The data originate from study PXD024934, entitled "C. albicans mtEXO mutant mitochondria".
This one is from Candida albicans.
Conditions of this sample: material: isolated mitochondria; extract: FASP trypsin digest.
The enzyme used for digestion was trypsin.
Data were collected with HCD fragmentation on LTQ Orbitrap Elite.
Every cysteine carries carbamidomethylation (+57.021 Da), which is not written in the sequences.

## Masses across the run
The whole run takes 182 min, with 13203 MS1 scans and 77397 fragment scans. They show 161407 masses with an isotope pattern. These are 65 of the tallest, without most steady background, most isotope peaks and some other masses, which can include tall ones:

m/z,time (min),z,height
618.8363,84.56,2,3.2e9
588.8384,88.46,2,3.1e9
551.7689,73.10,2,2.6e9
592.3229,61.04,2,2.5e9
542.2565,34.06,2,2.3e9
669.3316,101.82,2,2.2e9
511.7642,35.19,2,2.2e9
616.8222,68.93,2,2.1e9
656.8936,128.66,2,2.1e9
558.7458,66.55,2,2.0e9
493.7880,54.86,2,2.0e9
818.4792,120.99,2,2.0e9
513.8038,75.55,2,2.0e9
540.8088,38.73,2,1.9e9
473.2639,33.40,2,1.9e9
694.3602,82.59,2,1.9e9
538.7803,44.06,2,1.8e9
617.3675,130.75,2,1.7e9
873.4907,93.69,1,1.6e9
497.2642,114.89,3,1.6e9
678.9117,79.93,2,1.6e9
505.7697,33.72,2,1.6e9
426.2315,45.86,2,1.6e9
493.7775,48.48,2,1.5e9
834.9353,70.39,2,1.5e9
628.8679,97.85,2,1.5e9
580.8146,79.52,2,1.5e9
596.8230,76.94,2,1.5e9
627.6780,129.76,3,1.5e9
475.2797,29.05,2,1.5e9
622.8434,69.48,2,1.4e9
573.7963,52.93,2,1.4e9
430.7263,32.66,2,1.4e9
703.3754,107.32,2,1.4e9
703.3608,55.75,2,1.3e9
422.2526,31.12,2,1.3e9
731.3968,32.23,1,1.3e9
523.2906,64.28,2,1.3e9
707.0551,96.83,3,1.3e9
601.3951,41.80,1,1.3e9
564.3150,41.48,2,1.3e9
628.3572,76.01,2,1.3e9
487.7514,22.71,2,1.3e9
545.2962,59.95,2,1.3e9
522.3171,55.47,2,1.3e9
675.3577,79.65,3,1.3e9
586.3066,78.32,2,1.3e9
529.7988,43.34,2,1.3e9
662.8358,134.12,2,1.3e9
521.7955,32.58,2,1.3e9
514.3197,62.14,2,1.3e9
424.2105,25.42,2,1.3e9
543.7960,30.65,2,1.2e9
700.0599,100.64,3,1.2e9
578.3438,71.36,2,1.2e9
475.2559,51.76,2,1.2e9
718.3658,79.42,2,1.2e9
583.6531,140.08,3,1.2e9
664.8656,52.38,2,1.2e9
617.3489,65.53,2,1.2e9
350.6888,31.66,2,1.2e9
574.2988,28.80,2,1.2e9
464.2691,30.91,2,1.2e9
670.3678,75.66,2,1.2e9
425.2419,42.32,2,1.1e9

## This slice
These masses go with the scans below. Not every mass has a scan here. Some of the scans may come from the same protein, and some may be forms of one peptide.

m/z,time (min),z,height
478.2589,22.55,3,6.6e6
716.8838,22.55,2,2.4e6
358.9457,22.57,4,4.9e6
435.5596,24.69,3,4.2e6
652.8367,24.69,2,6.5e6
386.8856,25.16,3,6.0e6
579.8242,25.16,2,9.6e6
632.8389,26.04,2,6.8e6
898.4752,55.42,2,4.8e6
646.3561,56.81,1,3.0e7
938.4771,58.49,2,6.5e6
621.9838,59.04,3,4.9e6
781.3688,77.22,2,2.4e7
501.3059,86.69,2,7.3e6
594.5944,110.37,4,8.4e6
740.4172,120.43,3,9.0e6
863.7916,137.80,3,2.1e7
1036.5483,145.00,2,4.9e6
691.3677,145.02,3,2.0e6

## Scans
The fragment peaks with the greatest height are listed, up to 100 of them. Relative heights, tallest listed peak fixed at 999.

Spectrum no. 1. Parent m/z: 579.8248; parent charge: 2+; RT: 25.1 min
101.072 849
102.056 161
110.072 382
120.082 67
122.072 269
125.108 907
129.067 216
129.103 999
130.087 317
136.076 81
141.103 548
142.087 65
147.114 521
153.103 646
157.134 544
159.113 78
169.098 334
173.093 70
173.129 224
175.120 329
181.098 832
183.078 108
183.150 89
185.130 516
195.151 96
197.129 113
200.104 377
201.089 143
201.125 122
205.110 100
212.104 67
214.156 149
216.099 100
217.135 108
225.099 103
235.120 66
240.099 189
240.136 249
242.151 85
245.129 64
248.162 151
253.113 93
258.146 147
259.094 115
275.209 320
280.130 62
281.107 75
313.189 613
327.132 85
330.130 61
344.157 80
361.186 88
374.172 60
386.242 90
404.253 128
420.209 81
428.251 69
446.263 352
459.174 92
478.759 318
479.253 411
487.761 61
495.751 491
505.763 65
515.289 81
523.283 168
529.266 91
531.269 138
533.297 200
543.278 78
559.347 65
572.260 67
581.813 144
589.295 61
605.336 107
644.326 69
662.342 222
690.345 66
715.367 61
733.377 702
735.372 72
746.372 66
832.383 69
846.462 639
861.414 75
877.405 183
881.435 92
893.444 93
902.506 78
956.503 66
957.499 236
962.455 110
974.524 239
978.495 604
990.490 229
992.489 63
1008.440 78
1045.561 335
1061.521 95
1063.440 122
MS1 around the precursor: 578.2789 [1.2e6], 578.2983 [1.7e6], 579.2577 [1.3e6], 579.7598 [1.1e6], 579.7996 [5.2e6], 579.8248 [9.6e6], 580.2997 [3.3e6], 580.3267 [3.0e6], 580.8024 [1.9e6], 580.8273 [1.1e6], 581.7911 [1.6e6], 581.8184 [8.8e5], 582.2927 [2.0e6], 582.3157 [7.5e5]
Best match: IAQLAEEEKK - 0.99
Peak annotations:
mz,ion
101.072,immonium Q
102.056,immonium E
129.103,y1-18
130.087,y1-17
147.114,y1
157.134,a2
185.130,b2
275.209,y2
313.189,b3
330.130,internal AEE
386.242,y3-18
404.253,y3
459.174,internal AEEE
478.759,y8-18^2
479.253,y8-17^2
487.761,y8^2
515.289,y4-18
523.283,y9^2
533.297,y4
644.326,y5-18
662.342,y5
715.367,y6-18
733.377,y6
846.462,y7
956.503,y8-18
957.499,y8-17
974.524,y8
1045.561,y9

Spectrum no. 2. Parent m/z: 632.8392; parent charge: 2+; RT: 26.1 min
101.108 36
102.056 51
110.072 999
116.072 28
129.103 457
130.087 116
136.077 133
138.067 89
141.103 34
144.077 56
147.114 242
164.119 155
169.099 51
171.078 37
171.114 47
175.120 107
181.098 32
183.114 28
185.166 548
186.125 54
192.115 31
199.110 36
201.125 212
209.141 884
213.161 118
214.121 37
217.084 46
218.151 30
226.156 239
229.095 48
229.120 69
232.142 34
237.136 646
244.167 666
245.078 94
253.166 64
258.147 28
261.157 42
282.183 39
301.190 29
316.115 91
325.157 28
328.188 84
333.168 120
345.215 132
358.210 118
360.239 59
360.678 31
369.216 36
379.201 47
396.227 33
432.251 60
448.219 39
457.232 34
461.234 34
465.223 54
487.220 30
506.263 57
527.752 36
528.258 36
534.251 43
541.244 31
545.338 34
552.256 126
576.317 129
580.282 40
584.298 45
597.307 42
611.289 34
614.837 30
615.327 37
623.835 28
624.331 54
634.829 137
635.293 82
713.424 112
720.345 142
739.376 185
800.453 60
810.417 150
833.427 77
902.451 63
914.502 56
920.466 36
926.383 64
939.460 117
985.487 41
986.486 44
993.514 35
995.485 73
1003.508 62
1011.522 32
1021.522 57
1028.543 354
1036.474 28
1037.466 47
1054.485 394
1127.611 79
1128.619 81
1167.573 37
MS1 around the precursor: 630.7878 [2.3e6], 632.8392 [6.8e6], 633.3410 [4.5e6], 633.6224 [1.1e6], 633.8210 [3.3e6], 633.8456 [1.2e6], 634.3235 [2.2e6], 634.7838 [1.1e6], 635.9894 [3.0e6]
Best match: HVNNSPALSTPK - 0.99
Peak annotations:
mz,ion
101.108,immonium K
110.072,immonium H
129.103,y1-18
130.087,y1-17
141.103,internal PA-28
147.114,y1
169.099,internal PA
171.114,internal TP-28
181.098,internal TP-18
183.114,internal LS-18
186.125,internal VN-28
199.110,internal TP
201.125,internal LS
209.141,a2
214.121,internal VN
226.156,y2-18
229.095,internal NN
237.136,b2
244.167,y2
282.183,internal PAL
325.157,b6^2
328.188,y3-17
333.168,b3-18
345.215,y3
360.678,b7^2
369.216,internal SPAL
432.251,y4
465.223,b4
506.263,y10-17^2
534.251,b5-18
545.338,y5
552.256,b5
623.835,precursor-18^2
624.331,precursor-17^2
713.424,y7
720.345,b7
800.453,y8
833.427,b8
902.451,b9-18
914.502,y9
920.466,b9
993.514,a10
1003.508,b10-18
1011.522,y10-17
1021.522,b10
1028.543,y10
1127.611,y11
1128.619,y11 iso1
Probably co-isolated: VIDEAYSEGRK [z=2] - b2 213.161, y3 360.239, b4 457.232, y5 576.317, y6 739.376, y7 810.417, y8 939.460, y9 1054.485, y10 1167.573

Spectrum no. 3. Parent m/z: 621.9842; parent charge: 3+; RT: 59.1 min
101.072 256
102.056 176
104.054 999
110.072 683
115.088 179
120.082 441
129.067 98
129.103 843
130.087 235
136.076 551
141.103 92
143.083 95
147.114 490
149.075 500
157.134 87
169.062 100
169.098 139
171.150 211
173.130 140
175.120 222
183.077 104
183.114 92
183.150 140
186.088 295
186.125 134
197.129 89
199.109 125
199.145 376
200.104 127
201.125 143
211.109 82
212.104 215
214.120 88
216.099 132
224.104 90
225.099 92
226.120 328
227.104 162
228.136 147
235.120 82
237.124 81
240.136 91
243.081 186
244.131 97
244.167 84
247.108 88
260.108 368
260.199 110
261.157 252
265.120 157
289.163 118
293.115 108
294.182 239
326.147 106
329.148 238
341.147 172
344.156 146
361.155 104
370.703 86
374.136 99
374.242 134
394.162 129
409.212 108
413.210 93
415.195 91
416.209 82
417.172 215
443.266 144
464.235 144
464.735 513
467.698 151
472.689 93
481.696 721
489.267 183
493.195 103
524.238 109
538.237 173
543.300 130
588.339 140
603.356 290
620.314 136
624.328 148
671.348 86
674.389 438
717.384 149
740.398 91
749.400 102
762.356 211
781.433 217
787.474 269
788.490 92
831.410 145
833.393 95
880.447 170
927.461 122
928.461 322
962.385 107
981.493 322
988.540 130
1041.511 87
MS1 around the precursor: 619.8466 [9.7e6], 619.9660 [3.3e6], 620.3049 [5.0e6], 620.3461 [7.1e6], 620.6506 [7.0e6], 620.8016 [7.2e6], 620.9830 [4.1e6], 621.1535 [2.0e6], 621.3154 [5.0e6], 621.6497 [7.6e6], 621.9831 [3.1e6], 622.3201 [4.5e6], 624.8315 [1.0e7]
Best match: HSMHEPNELLAGGASAIK with an M+2 precursor - 0.99
Peak annotations:
mz,ion
102.056,immonium E
104.054,immonium M
110.072,immonium H
129.103,y1-18
130.087,y1-17
147.114,y1
186.088,internal AGG
201.125,y4-17^2
216.099,internal GAS
225.099,b2
247.108,b4^2
260.199,y2
341.147,internal EPN
417.172,b7^2
472.689,b8-18^2
481.696,b8^2
493.195,b4
538.237,b9^2
603.356,y7
674.389,y8
787.474,y9
962.385,b8

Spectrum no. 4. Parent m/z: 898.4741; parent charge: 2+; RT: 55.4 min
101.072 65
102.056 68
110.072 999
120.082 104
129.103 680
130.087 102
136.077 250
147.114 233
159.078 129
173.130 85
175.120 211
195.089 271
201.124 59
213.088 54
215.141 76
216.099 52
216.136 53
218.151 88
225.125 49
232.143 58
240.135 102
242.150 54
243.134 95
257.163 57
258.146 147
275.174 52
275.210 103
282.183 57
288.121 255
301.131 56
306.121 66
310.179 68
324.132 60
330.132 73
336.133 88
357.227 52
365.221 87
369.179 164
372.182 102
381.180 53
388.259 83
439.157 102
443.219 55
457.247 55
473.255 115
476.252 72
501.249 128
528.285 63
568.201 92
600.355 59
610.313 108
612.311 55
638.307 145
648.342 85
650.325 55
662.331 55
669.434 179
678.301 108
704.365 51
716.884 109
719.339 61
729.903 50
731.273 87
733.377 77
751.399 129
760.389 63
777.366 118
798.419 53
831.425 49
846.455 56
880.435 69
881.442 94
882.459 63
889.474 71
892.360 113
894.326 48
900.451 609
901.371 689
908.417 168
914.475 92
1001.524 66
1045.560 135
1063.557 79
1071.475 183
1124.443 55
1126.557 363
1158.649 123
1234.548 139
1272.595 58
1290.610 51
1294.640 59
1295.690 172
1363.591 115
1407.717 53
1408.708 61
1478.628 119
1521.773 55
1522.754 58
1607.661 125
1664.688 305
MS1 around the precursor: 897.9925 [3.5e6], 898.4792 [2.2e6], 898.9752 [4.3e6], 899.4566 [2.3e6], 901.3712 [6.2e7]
Compared with scan 1, this peptide measures about 637.30 Da heavier. Recurring here: that scan's y1, y2, y5, y6, y7 and y9.
Best match: SLYHHIAQLAEEEKK - 0.99
Peak annotations:
mz,ion
101.072,immonium Q
102.056,immonium E
110.072,immonium H
129.103,y1-18
130.087,y1-17
136.077,immonium Y
147.114,y1
173.130,a2
201.124,b2
275.210,y2
330.132,internal AEE
443.219,internal LAEE
473.255,a4
501.249,b4
610.313,a5
638.307,b5
648.342,y11^2
662.331,y5
716.884,y12^2
733.377,y6
751.399,b6
798.419,y13^2
846.455,y7
889.474,precursor-18^2
1045.560,y9
1063.557,b9
1158.649,y10
1295.690,y11

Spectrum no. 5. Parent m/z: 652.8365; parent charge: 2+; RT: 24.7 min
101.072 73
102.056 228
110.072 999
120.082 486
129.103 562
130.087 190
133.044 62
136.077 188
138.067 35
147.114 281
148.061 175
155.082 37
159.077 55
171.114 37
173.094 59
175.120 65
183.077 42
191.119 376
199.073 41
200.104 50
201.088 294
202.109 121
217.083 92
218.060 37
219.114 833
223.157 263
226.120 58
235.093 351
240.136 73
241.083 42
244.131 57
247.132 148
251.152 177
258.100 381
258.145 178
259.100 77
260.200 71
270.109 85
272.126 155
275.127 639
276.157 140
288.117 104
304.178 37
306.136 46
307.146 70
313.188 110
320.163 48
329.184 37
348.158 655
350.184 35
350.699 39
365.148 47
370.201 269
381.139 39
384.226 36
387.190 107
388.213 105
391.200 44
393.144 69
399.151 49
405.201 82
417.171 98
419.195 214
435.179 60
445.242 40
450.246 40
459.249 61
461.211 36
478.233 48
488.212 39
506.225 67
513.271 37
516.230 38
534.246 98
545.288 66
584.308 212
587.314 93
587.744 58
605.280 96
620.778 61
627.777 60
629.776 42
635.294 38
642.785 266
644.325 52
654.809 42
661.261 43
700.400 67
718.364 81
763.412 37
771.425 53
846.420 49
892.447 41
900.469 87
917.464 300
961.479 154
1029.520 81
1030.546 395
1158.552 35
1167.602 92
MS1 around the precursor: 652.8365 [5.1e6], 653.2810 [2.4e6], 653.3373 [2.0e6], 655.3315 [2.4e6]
Best match: HHIAQLAEEEK - 0.99
Peak annotations:
mz,ion
101.072,immonium Q
102.056,immonium E
110.072,immonium H
129.103,y1-18
130.087,y1-17
147.114,y1
247.132,a2
258.145,y2-18
275.127,b2
276.157,y2
313.188,internal IAQ
350.699,b6^2
370.201,b3-18
384.226,internal AQLA
387.190,y3-18
388.213,b3
405.201,y3
450.246,internal HIAQ
459.249,b4
516.230,y4-18
534.246,y4
584.308,y10^2
587.314,b5
605.280,y5
644.325,precursor-17^2
700.400,b6
718.364,y6
771.425,b7
846.420,y7
900.469,b8
917.464,y8
1029.520,b9
1030.546,y9
1158.552,b10
1167.602,y10

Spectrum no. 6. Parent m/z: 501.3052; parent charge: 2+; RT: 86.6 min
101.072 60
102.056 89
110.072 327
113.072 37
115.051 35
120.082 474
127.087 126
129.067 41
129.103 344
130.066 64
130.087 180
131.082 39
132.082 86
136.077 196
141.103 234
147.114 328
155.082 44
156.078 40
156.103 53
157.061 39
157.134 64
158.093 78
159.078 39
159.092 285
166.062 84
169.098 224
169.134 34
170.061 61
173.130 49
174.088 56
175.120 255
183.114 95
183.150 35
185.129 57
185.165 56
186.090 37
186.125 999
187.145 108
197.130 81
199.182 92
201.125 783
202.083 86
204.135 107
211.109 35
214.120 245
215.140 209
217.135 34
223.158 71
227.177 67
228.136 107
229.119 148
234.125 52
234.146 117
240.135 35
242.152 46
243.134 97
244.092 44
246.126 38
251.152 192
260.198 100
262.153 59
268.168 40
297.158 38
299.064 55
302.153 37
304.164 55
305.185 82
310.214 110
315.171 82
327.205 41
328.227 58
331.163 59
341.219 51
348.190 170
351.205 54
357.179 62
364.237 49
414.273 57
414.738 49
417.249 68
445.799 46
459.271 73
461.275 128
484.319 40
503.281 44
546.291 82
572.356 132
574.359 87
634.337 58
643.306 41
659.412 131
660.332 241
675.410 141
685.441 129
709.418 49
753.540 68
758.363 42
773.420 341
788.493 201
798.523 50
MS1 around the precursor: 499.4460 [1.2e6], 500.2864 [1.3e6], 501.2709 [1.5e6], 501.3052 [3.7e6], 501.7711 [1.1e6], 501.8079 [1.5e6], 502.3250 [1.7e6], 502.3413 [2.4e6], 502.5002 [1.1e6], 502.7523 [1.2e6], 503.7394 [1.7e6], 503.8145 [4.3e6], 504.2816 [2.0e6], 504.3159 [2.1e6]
Best match: NVLTLLNSK - 0.99
Peak annotations:
mz,ion
129.103,y1-18
130.087,y1-17
147.114,y1
186.125,a2
214.120,b2
234.146,y2
297.158,internal LNS-18
310.214,internal LTL-18
315.171,internal LNS
327.205,b3
328.227,internal LTL
331.163,y3-17
341.219,internal LLN
348.190,y3
461.275,y4
574.359,y5
675.410,y6
788.493,y7

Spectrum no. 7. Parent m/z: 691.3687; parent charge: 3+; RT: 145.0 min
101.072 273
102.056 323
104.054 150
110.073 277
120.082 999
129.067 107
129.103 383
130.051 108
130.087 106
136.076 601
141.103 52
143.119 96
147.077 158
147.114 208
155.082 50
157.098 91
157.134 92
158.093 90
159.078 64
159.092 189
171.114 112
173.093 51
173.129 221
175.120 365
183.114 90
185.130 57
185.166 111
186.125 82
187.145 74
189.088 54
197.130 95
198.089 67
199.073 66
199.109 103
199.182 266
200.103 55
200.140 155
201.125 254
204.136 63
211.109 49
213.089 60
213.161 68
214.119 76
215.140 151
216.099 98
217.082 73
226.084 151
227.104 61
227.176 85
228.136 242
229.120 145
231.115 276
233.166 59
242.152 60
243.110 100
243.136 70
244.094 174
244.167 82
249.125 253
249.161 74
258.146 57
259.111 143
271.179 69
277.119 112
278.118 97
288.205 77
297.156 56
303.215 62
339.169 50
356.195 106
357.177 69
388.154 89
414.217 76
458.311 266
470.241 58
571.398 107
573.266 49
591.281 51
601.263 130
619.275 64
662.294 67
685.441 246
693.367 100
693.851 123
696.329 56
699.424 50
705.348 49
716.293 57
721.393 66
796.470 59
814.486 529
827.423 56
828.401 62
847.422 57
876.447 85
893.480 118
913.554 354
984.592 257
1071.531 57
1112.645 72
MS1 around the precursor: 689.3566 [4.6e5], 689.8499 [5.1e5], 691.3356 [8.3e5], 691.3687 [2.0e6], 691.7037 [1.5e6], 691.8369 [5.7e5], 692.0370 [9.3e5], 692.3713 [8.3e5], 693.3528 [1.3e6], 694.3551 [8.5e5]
Best match: EFENVNLNQAVENLGLIR - 0.99
Peak annotations:
mz,ion
101.072,immonium Q
102.056,a1
120.082,immonium F
158.093,y1-17
175.120,y1
249.125,a2
259.111,b2-18
271.179,y2-17
277.119,b2
288.205,y2
339.169,internal ENL-18
356.195,internal LNQ
357.177,internal ENL
388.154,b3-18
458.311,y4
470.241,internal NLNQ
571.398,y5
591.281,a5
601.263,b5-18
619.275,b5
685.441,y6
716.293,b6-17
796.470,y7-18
814.486,y7
828.401,b7-18
913.554,y8
984.592,y9
1112.645,y10

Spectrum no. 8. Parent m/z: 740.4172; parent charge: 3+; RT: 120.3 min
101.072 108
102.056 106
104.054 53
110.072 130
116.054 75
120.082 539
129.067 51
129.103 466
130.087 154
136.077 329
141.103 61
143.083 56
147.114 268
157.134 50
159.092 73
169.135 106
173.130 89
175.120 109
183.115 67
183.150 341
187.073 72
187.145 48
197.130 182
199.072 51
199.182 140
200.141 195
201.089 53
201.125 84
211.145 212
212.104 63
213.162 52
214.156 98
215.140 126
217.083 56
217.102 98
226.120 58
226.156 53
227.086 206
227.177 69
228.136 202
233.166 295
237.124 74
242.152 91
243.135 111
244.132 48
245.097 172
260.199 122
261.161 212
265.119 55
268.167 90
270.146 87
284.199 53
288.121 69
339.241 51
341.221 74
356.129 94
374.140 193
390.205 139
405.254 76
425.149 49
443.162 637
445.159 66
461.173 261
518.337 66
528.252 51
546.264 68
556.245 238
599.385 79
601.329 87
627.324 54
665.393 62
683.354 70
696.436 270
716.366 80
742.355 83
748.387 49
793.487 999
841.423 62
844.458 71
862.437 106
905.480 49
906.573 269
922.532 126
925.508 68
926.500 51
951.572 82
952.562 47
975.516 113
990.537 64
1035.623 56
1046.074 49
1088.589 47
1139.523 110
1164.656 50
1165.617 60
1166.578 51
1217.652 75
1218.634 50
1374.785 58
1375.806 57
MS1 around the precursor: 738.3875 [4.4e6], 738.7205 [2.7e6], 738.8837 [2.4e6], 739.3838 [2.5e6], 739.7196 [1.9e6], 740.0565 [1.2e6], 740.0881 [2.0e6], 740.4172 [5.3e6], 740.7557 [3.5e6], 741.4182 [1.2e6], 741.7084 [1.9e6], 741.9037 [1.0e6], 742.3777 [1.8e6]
Best match: KPIFDDKPIEIGELTYVIK with an M+1 precursor - 0.90
Peak annotations:
mz,ion
102.056,immonium E
120.082,immonium F
129.103,y1-18
130.087,y1-17
136.077,immonium Y
147.114,y1
226.156,b2
260.199,y2
339.241,b3
716.366,b6
844.458,b7
922.532,y8
1035.623,y9
1164.656,y10
1374.785,y12

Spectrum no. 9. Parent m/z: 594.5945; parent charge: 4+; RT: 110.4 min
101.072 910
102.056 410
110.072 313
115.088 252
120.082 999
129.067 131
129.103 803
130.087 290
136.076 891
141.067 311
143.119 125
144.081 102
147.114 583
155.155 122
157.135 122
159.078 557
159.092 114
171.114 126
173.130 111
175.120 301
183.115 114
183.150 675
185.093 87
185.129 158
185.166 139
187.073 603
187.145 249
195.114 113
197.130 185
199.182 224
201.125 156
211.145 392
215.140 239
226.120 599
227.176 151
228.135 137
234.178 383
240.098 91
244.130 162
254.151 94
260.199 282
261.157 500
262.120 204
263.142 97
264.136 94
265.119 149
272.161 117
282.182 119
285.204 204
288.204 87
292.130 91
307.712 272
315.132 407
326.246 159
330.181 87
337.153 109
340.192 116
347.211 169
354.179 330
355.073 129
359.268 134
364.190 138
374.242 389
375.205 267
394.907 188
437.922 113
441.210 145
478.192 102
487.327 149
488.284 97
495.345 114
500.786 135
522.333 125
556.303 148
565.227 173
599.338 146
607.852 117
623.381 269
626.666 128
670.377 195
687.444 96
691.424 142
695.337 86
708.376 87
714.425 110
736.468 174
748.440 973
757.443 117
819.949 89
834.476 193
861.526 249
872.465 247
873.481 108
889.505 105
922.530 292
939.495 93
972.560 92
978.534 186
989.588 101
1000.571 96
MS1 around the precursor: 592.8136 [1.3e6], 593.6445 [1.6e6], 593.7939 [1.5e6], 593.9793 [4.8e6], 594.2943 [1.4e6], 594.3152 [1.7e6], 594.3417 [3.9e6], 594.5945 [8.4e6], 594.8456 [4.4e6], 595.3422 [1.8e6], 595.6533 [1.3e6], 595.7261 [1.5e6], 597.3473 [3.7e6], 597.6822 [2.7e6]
Best match: RKPIFDDKPIEIGELTYVIK with an M+1 precursor - 0.99
Peak annotations:
mz,ion
102.056,immonium E
120.082,immonium F
129.103,y1-18
130.087,y1-17
136.076,immonium Y
147.114,y1
260.199,y2
285.204,b2
340.192,internal PIE
359.268,y3
364.190,internal TYV
495.345,b4
500.786,b8^2
522.333,y4
623.381,y5
670.377,b11^2
736.468,y6
757.443,b6
819.949,b14^2
872.465,b7
922.530,y8
1000.571,b8

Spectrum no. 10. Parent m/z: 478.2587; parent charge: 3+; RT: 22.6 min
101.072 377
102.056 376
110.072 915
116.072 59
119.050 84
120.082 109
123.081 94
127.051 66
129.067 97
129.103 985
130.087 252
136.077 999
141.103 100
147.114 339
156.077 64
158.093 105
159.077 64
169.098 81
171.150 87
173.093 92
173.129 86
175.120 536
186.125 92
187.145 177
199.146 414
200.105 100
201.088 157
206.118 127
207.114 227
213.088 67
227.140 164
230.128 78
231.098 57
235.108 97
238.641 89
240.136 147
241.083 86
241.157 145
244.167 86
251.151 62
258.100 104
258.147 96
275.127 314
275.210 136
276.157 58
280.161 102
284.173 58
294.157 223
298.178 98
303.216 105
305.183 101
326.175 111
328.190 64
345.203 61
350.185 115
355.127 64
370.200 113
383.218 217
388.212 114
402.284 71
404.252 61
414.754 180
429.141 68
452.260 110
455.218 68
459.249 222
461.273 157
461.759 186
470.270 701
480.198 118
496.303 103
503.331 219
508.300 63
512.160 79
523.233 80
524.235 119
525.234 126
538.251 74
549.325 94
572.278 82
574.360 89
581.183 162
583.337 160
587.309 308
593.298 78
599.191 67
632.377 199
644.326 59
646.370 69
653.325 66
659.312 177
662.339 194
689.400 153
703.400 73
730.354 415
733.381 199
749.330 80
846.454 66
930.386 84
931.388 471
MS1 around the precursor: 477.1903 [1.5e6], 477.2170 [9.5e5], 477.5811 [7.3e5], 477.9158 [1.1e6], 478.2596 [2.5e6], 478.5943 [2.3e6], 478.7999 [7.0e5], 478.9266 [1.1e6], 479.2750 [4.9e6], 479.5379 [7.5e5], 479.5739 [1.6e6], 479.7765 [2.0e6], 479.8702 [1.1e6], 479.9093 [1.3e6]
Against scan 5, this peptide measures about 128.10 Da heavier. The peaks in common include that scan's b2, b3, b4, b5 and y1. Shifted by that mass: scan 5's y2 to 404.252 (y3 here), y4 to 662.339 (y5 here), y5 to 733.381 (y6 here), y6 to 846.454 (y7 here).
Best match: HHIAQLAEEEKK - 0.99
Peak annotations:
mz,ion
101.072,immonium Q
102.056,immonium E
110.072,immonium H
129.103,y1-18
130.087,y1-17
147.114,y1
230.128,b4^2
258.147,y4-18^2
275.127,b2
275.210,y2
294.157,b5^2
370.200,b3-18
388.212,b3
404.252,y3
459.249,b4
587.309,b5
644.326,y5-18
662.339,y5
733.381,y6
846.454,y7

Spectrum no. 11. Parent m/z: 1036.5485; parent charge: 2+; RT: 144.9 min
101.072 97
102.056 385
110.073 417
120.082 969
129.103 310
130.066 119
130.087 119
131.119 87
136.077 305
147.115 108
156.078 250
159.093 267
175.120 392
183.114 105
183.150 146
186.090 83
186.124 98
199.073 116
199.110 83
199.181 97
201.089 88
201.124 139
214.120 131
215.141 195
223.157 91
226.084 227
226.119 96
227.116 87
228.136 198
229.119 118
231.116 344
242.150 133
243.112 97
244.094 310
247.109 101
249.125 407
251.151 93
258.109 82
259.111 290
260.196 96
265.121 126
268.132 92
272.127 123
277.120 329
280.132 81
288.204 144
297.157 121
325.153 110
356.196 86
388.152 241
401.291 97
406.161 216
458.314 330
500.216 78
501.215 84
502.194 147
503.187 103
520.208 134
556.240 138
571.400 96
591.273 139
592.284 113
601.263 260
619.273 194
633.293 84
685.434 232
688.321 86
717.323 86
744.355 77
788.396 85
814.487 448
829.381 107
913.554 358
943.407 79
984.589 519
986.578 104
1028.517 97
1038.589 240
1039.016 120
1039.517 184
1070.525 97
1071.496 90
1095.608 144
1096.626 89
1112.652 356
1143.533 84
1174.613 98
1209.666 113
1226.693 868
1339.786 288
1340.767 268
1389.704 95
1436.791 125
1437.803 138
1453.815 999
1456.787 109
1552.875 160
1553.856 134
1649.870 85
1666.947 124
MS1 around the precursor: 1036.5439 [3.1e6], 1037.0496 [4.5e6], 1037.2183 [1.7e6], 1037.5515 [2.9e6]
The same neutral mass as scan 7, at another charge and at about the same time. The peaks in common include scan 7's y2, y4, y5, y6, y7, y8, y9 and y10.
Best match: EFENVNLNQAVENLGLIR - 0.99
Peak annotations:
mz,ion
101.072,immonium Q
102.056,a1
120.082,immonium F
175.120,y1
186.124,internal NV-28
201.124,internal VE-28
214.120,internal NV
226.084,internal EN-18
228.136,internal NL
229.119,internal VE
243.112,internal NQ
244.094,internal EN
249.125,a2
259.111,b2-18
277.120,b2
288.204,y2
356.196,internal LNQ
388.152,b3-18
401.291,y3
406.161,b3
458.314,y4
502.194,b4-18
503.187,b4-17
520.208,b4
571.400,y5
601.263,b5-18
619.273,b5
685.434,y6
814.487,y7
829.381,b7-17
913.554,y8
943.407,b8-17
984.589,y9
1071.496,b9-17
1095.608,y10-17
1112.652,y10
1209.666,y11-17
1226.693,y11
1339.786,y12
1436.791,y13-17
1437.803,y13-17 iso1
1453.815,y13
1552.875,y14
1649.870,y15-17
1666.947,y15

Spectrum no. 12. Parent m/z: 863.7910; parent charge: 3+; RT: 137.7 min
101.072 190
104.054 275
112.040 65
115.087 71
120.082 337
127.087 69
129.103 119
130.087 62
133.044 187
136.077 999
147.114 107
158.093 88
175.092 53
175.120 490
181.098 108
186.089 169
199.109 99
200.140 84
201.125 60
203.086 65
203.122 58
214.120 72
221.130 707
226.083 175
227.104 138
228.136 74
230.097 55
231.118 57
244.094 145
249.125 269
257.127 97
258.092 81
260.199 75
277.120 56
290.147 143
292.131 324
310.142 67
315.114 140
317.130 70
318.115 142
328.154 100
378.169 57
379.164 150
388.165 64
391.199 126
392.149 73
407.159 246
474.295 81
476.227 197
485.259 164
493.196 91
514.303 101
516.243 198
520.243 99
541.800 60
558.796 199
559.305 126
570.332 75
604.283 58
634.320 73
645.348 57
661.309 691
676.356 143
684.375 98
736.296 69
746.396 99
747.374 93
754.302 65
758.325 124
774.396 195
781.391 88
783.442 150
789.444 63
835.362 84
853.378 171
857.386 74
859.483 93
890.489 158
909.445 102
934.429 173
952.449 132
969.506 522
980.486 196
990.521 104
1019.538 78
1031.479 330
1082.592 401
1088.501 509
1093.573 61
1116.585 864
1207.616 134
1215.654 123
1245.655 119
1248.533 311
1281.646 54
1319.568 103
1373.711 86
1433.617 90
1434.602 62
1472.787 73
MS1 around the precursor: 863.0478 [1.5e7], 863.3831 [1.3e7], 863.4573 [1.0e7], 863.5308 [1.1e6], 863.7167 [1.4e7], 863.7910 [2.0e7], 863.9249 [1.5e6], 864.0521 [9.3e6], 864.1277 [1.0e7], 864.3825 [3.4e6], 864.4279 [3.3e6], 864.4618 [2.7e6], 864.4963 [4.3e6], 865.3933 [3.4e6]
Best match: KGIEAAGGVADIYQVPETLSDDVLK with an M+1 precursor - 0.99
Peak annotations:
mz,ion
101.072,immonium Q
129.103,y1-18
130.087,y1-17
136.077,immonium Y
147.114,y1
186.089,internal AGG
214.120,internal GGV
228.136,internal GVA
257.127,internal AAGG
260.199,y2
310.142,internal PET-18
328.154,internal PET
391.199,internal YQV
474.295,y4
485.259,b11^2
520.243,internal DIYQ
541.800,b12^2
558.796,y10^2
570.332,b6
676.356,y6
684.375,b8
783.442,b9
789.444,y7
890.489,y8
969.506,b11
1019.538,y9
1082.592,b12
1116.585,y10
1215.654,y11
1245.655,b13
1373.711,b14
1472.787,b15

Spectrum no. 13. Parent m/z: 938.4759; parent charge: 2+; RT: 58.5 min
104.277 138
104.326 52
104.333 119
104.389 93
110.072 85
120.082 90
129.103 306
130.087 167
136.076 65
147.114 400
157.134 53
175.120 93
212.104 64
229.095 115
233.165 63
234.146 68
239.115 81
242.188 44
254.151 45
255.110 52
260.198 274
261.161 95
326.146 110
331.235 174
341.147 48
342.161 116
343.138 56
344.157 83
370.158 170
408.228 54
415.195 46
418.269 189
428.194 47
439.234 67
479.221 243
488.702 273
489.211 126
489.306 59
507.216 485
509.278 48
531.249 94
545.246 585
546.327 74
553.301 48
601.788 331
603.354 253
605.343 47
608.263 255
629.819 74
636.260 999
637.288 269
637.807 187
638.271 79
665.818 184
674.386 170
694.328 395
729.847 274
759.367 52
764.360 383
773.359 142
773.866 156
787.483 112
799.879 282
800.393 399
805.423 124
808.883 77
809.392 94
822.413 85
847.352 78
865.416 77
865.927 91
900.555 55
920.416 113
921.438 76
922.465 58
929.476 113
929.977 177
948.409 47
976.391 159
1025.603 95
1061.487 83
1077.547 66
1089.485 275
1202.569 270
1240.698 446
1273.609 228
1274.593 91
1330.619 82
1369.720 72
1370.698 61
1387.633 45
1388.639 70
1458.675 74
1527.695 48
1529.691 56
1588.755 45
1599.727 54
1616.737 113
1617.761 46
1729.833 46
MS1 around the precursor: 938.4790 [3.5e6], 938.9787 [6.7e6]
Best match: no confident match

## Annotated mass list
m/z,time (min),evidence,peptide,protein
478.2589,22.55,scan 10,HHIAQLAEEEKK,PST3
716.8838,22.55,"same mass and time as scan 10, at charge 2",HHIAQLAEEEKK,PST3
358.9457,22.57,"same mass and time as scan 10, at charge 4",HHIAQLAEEEKK,PST3
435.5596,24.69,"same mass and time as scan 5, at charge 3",HHIAQLAEEEK,PST3
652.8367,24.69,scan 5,HHIAQLAEEEK,PST3
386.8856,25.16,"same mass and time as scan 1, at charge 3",IAQLAEEEKK,PST3
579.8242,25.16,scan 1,IAQLAEEEKK,PST3
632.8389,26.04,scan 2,HVNNSPALSTPK,t-SNARE syntaxin (Q5ABD1)
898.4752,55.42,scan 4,SLYHHIAQLAEEEKK,PST3
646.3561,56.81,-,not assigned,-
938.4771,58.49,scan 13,not assigned,-
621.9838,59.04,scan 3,HSMHEPNELLAGGASAIK with an M+2 precursor,Cation efflux protein transmembrane domain-containing protein (A0A1D8PDG5)
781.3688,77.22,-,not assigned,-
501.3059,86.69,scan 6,NVLTLLNSK,t-SNARE syntaxin (Q5ABD1)
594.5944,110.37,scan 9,RKPIFDDKPIEIGELTYVIK with an M+1 precursor,t-SNARE syntaxin (Q5ABD1)
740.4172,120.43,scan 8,KPIFDDKPIEIGELTYVIK with an M+1 precursor,t-SNARE syntaxin (Q5ABD1)
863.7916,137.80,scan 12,KGIEAAGGVADIYQVPETLSDDVLK with an M+1 precursor,PST3
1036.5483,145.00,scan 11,EFENVNLNQAVENLGLIR,MET8
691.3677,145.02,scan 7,EFENVNLNQAVENLGLIR,MET8

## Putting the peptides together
- Scans 1, 4, 5, 10 and 12: 5 peptides of NAD(P)H quinone oxidoreductase PST3 (PST3, A0A1D8PT02). These scans cover residues 11-49 of its 199 residues.
- Scans 2, 6, 8 and 9: 4 peptides of t-SNARE syntaxin (CAALFM_C100660CA, Q5ABD1). These scans cover residues 29-40, 71-90 and 125-133 of its 337 residues.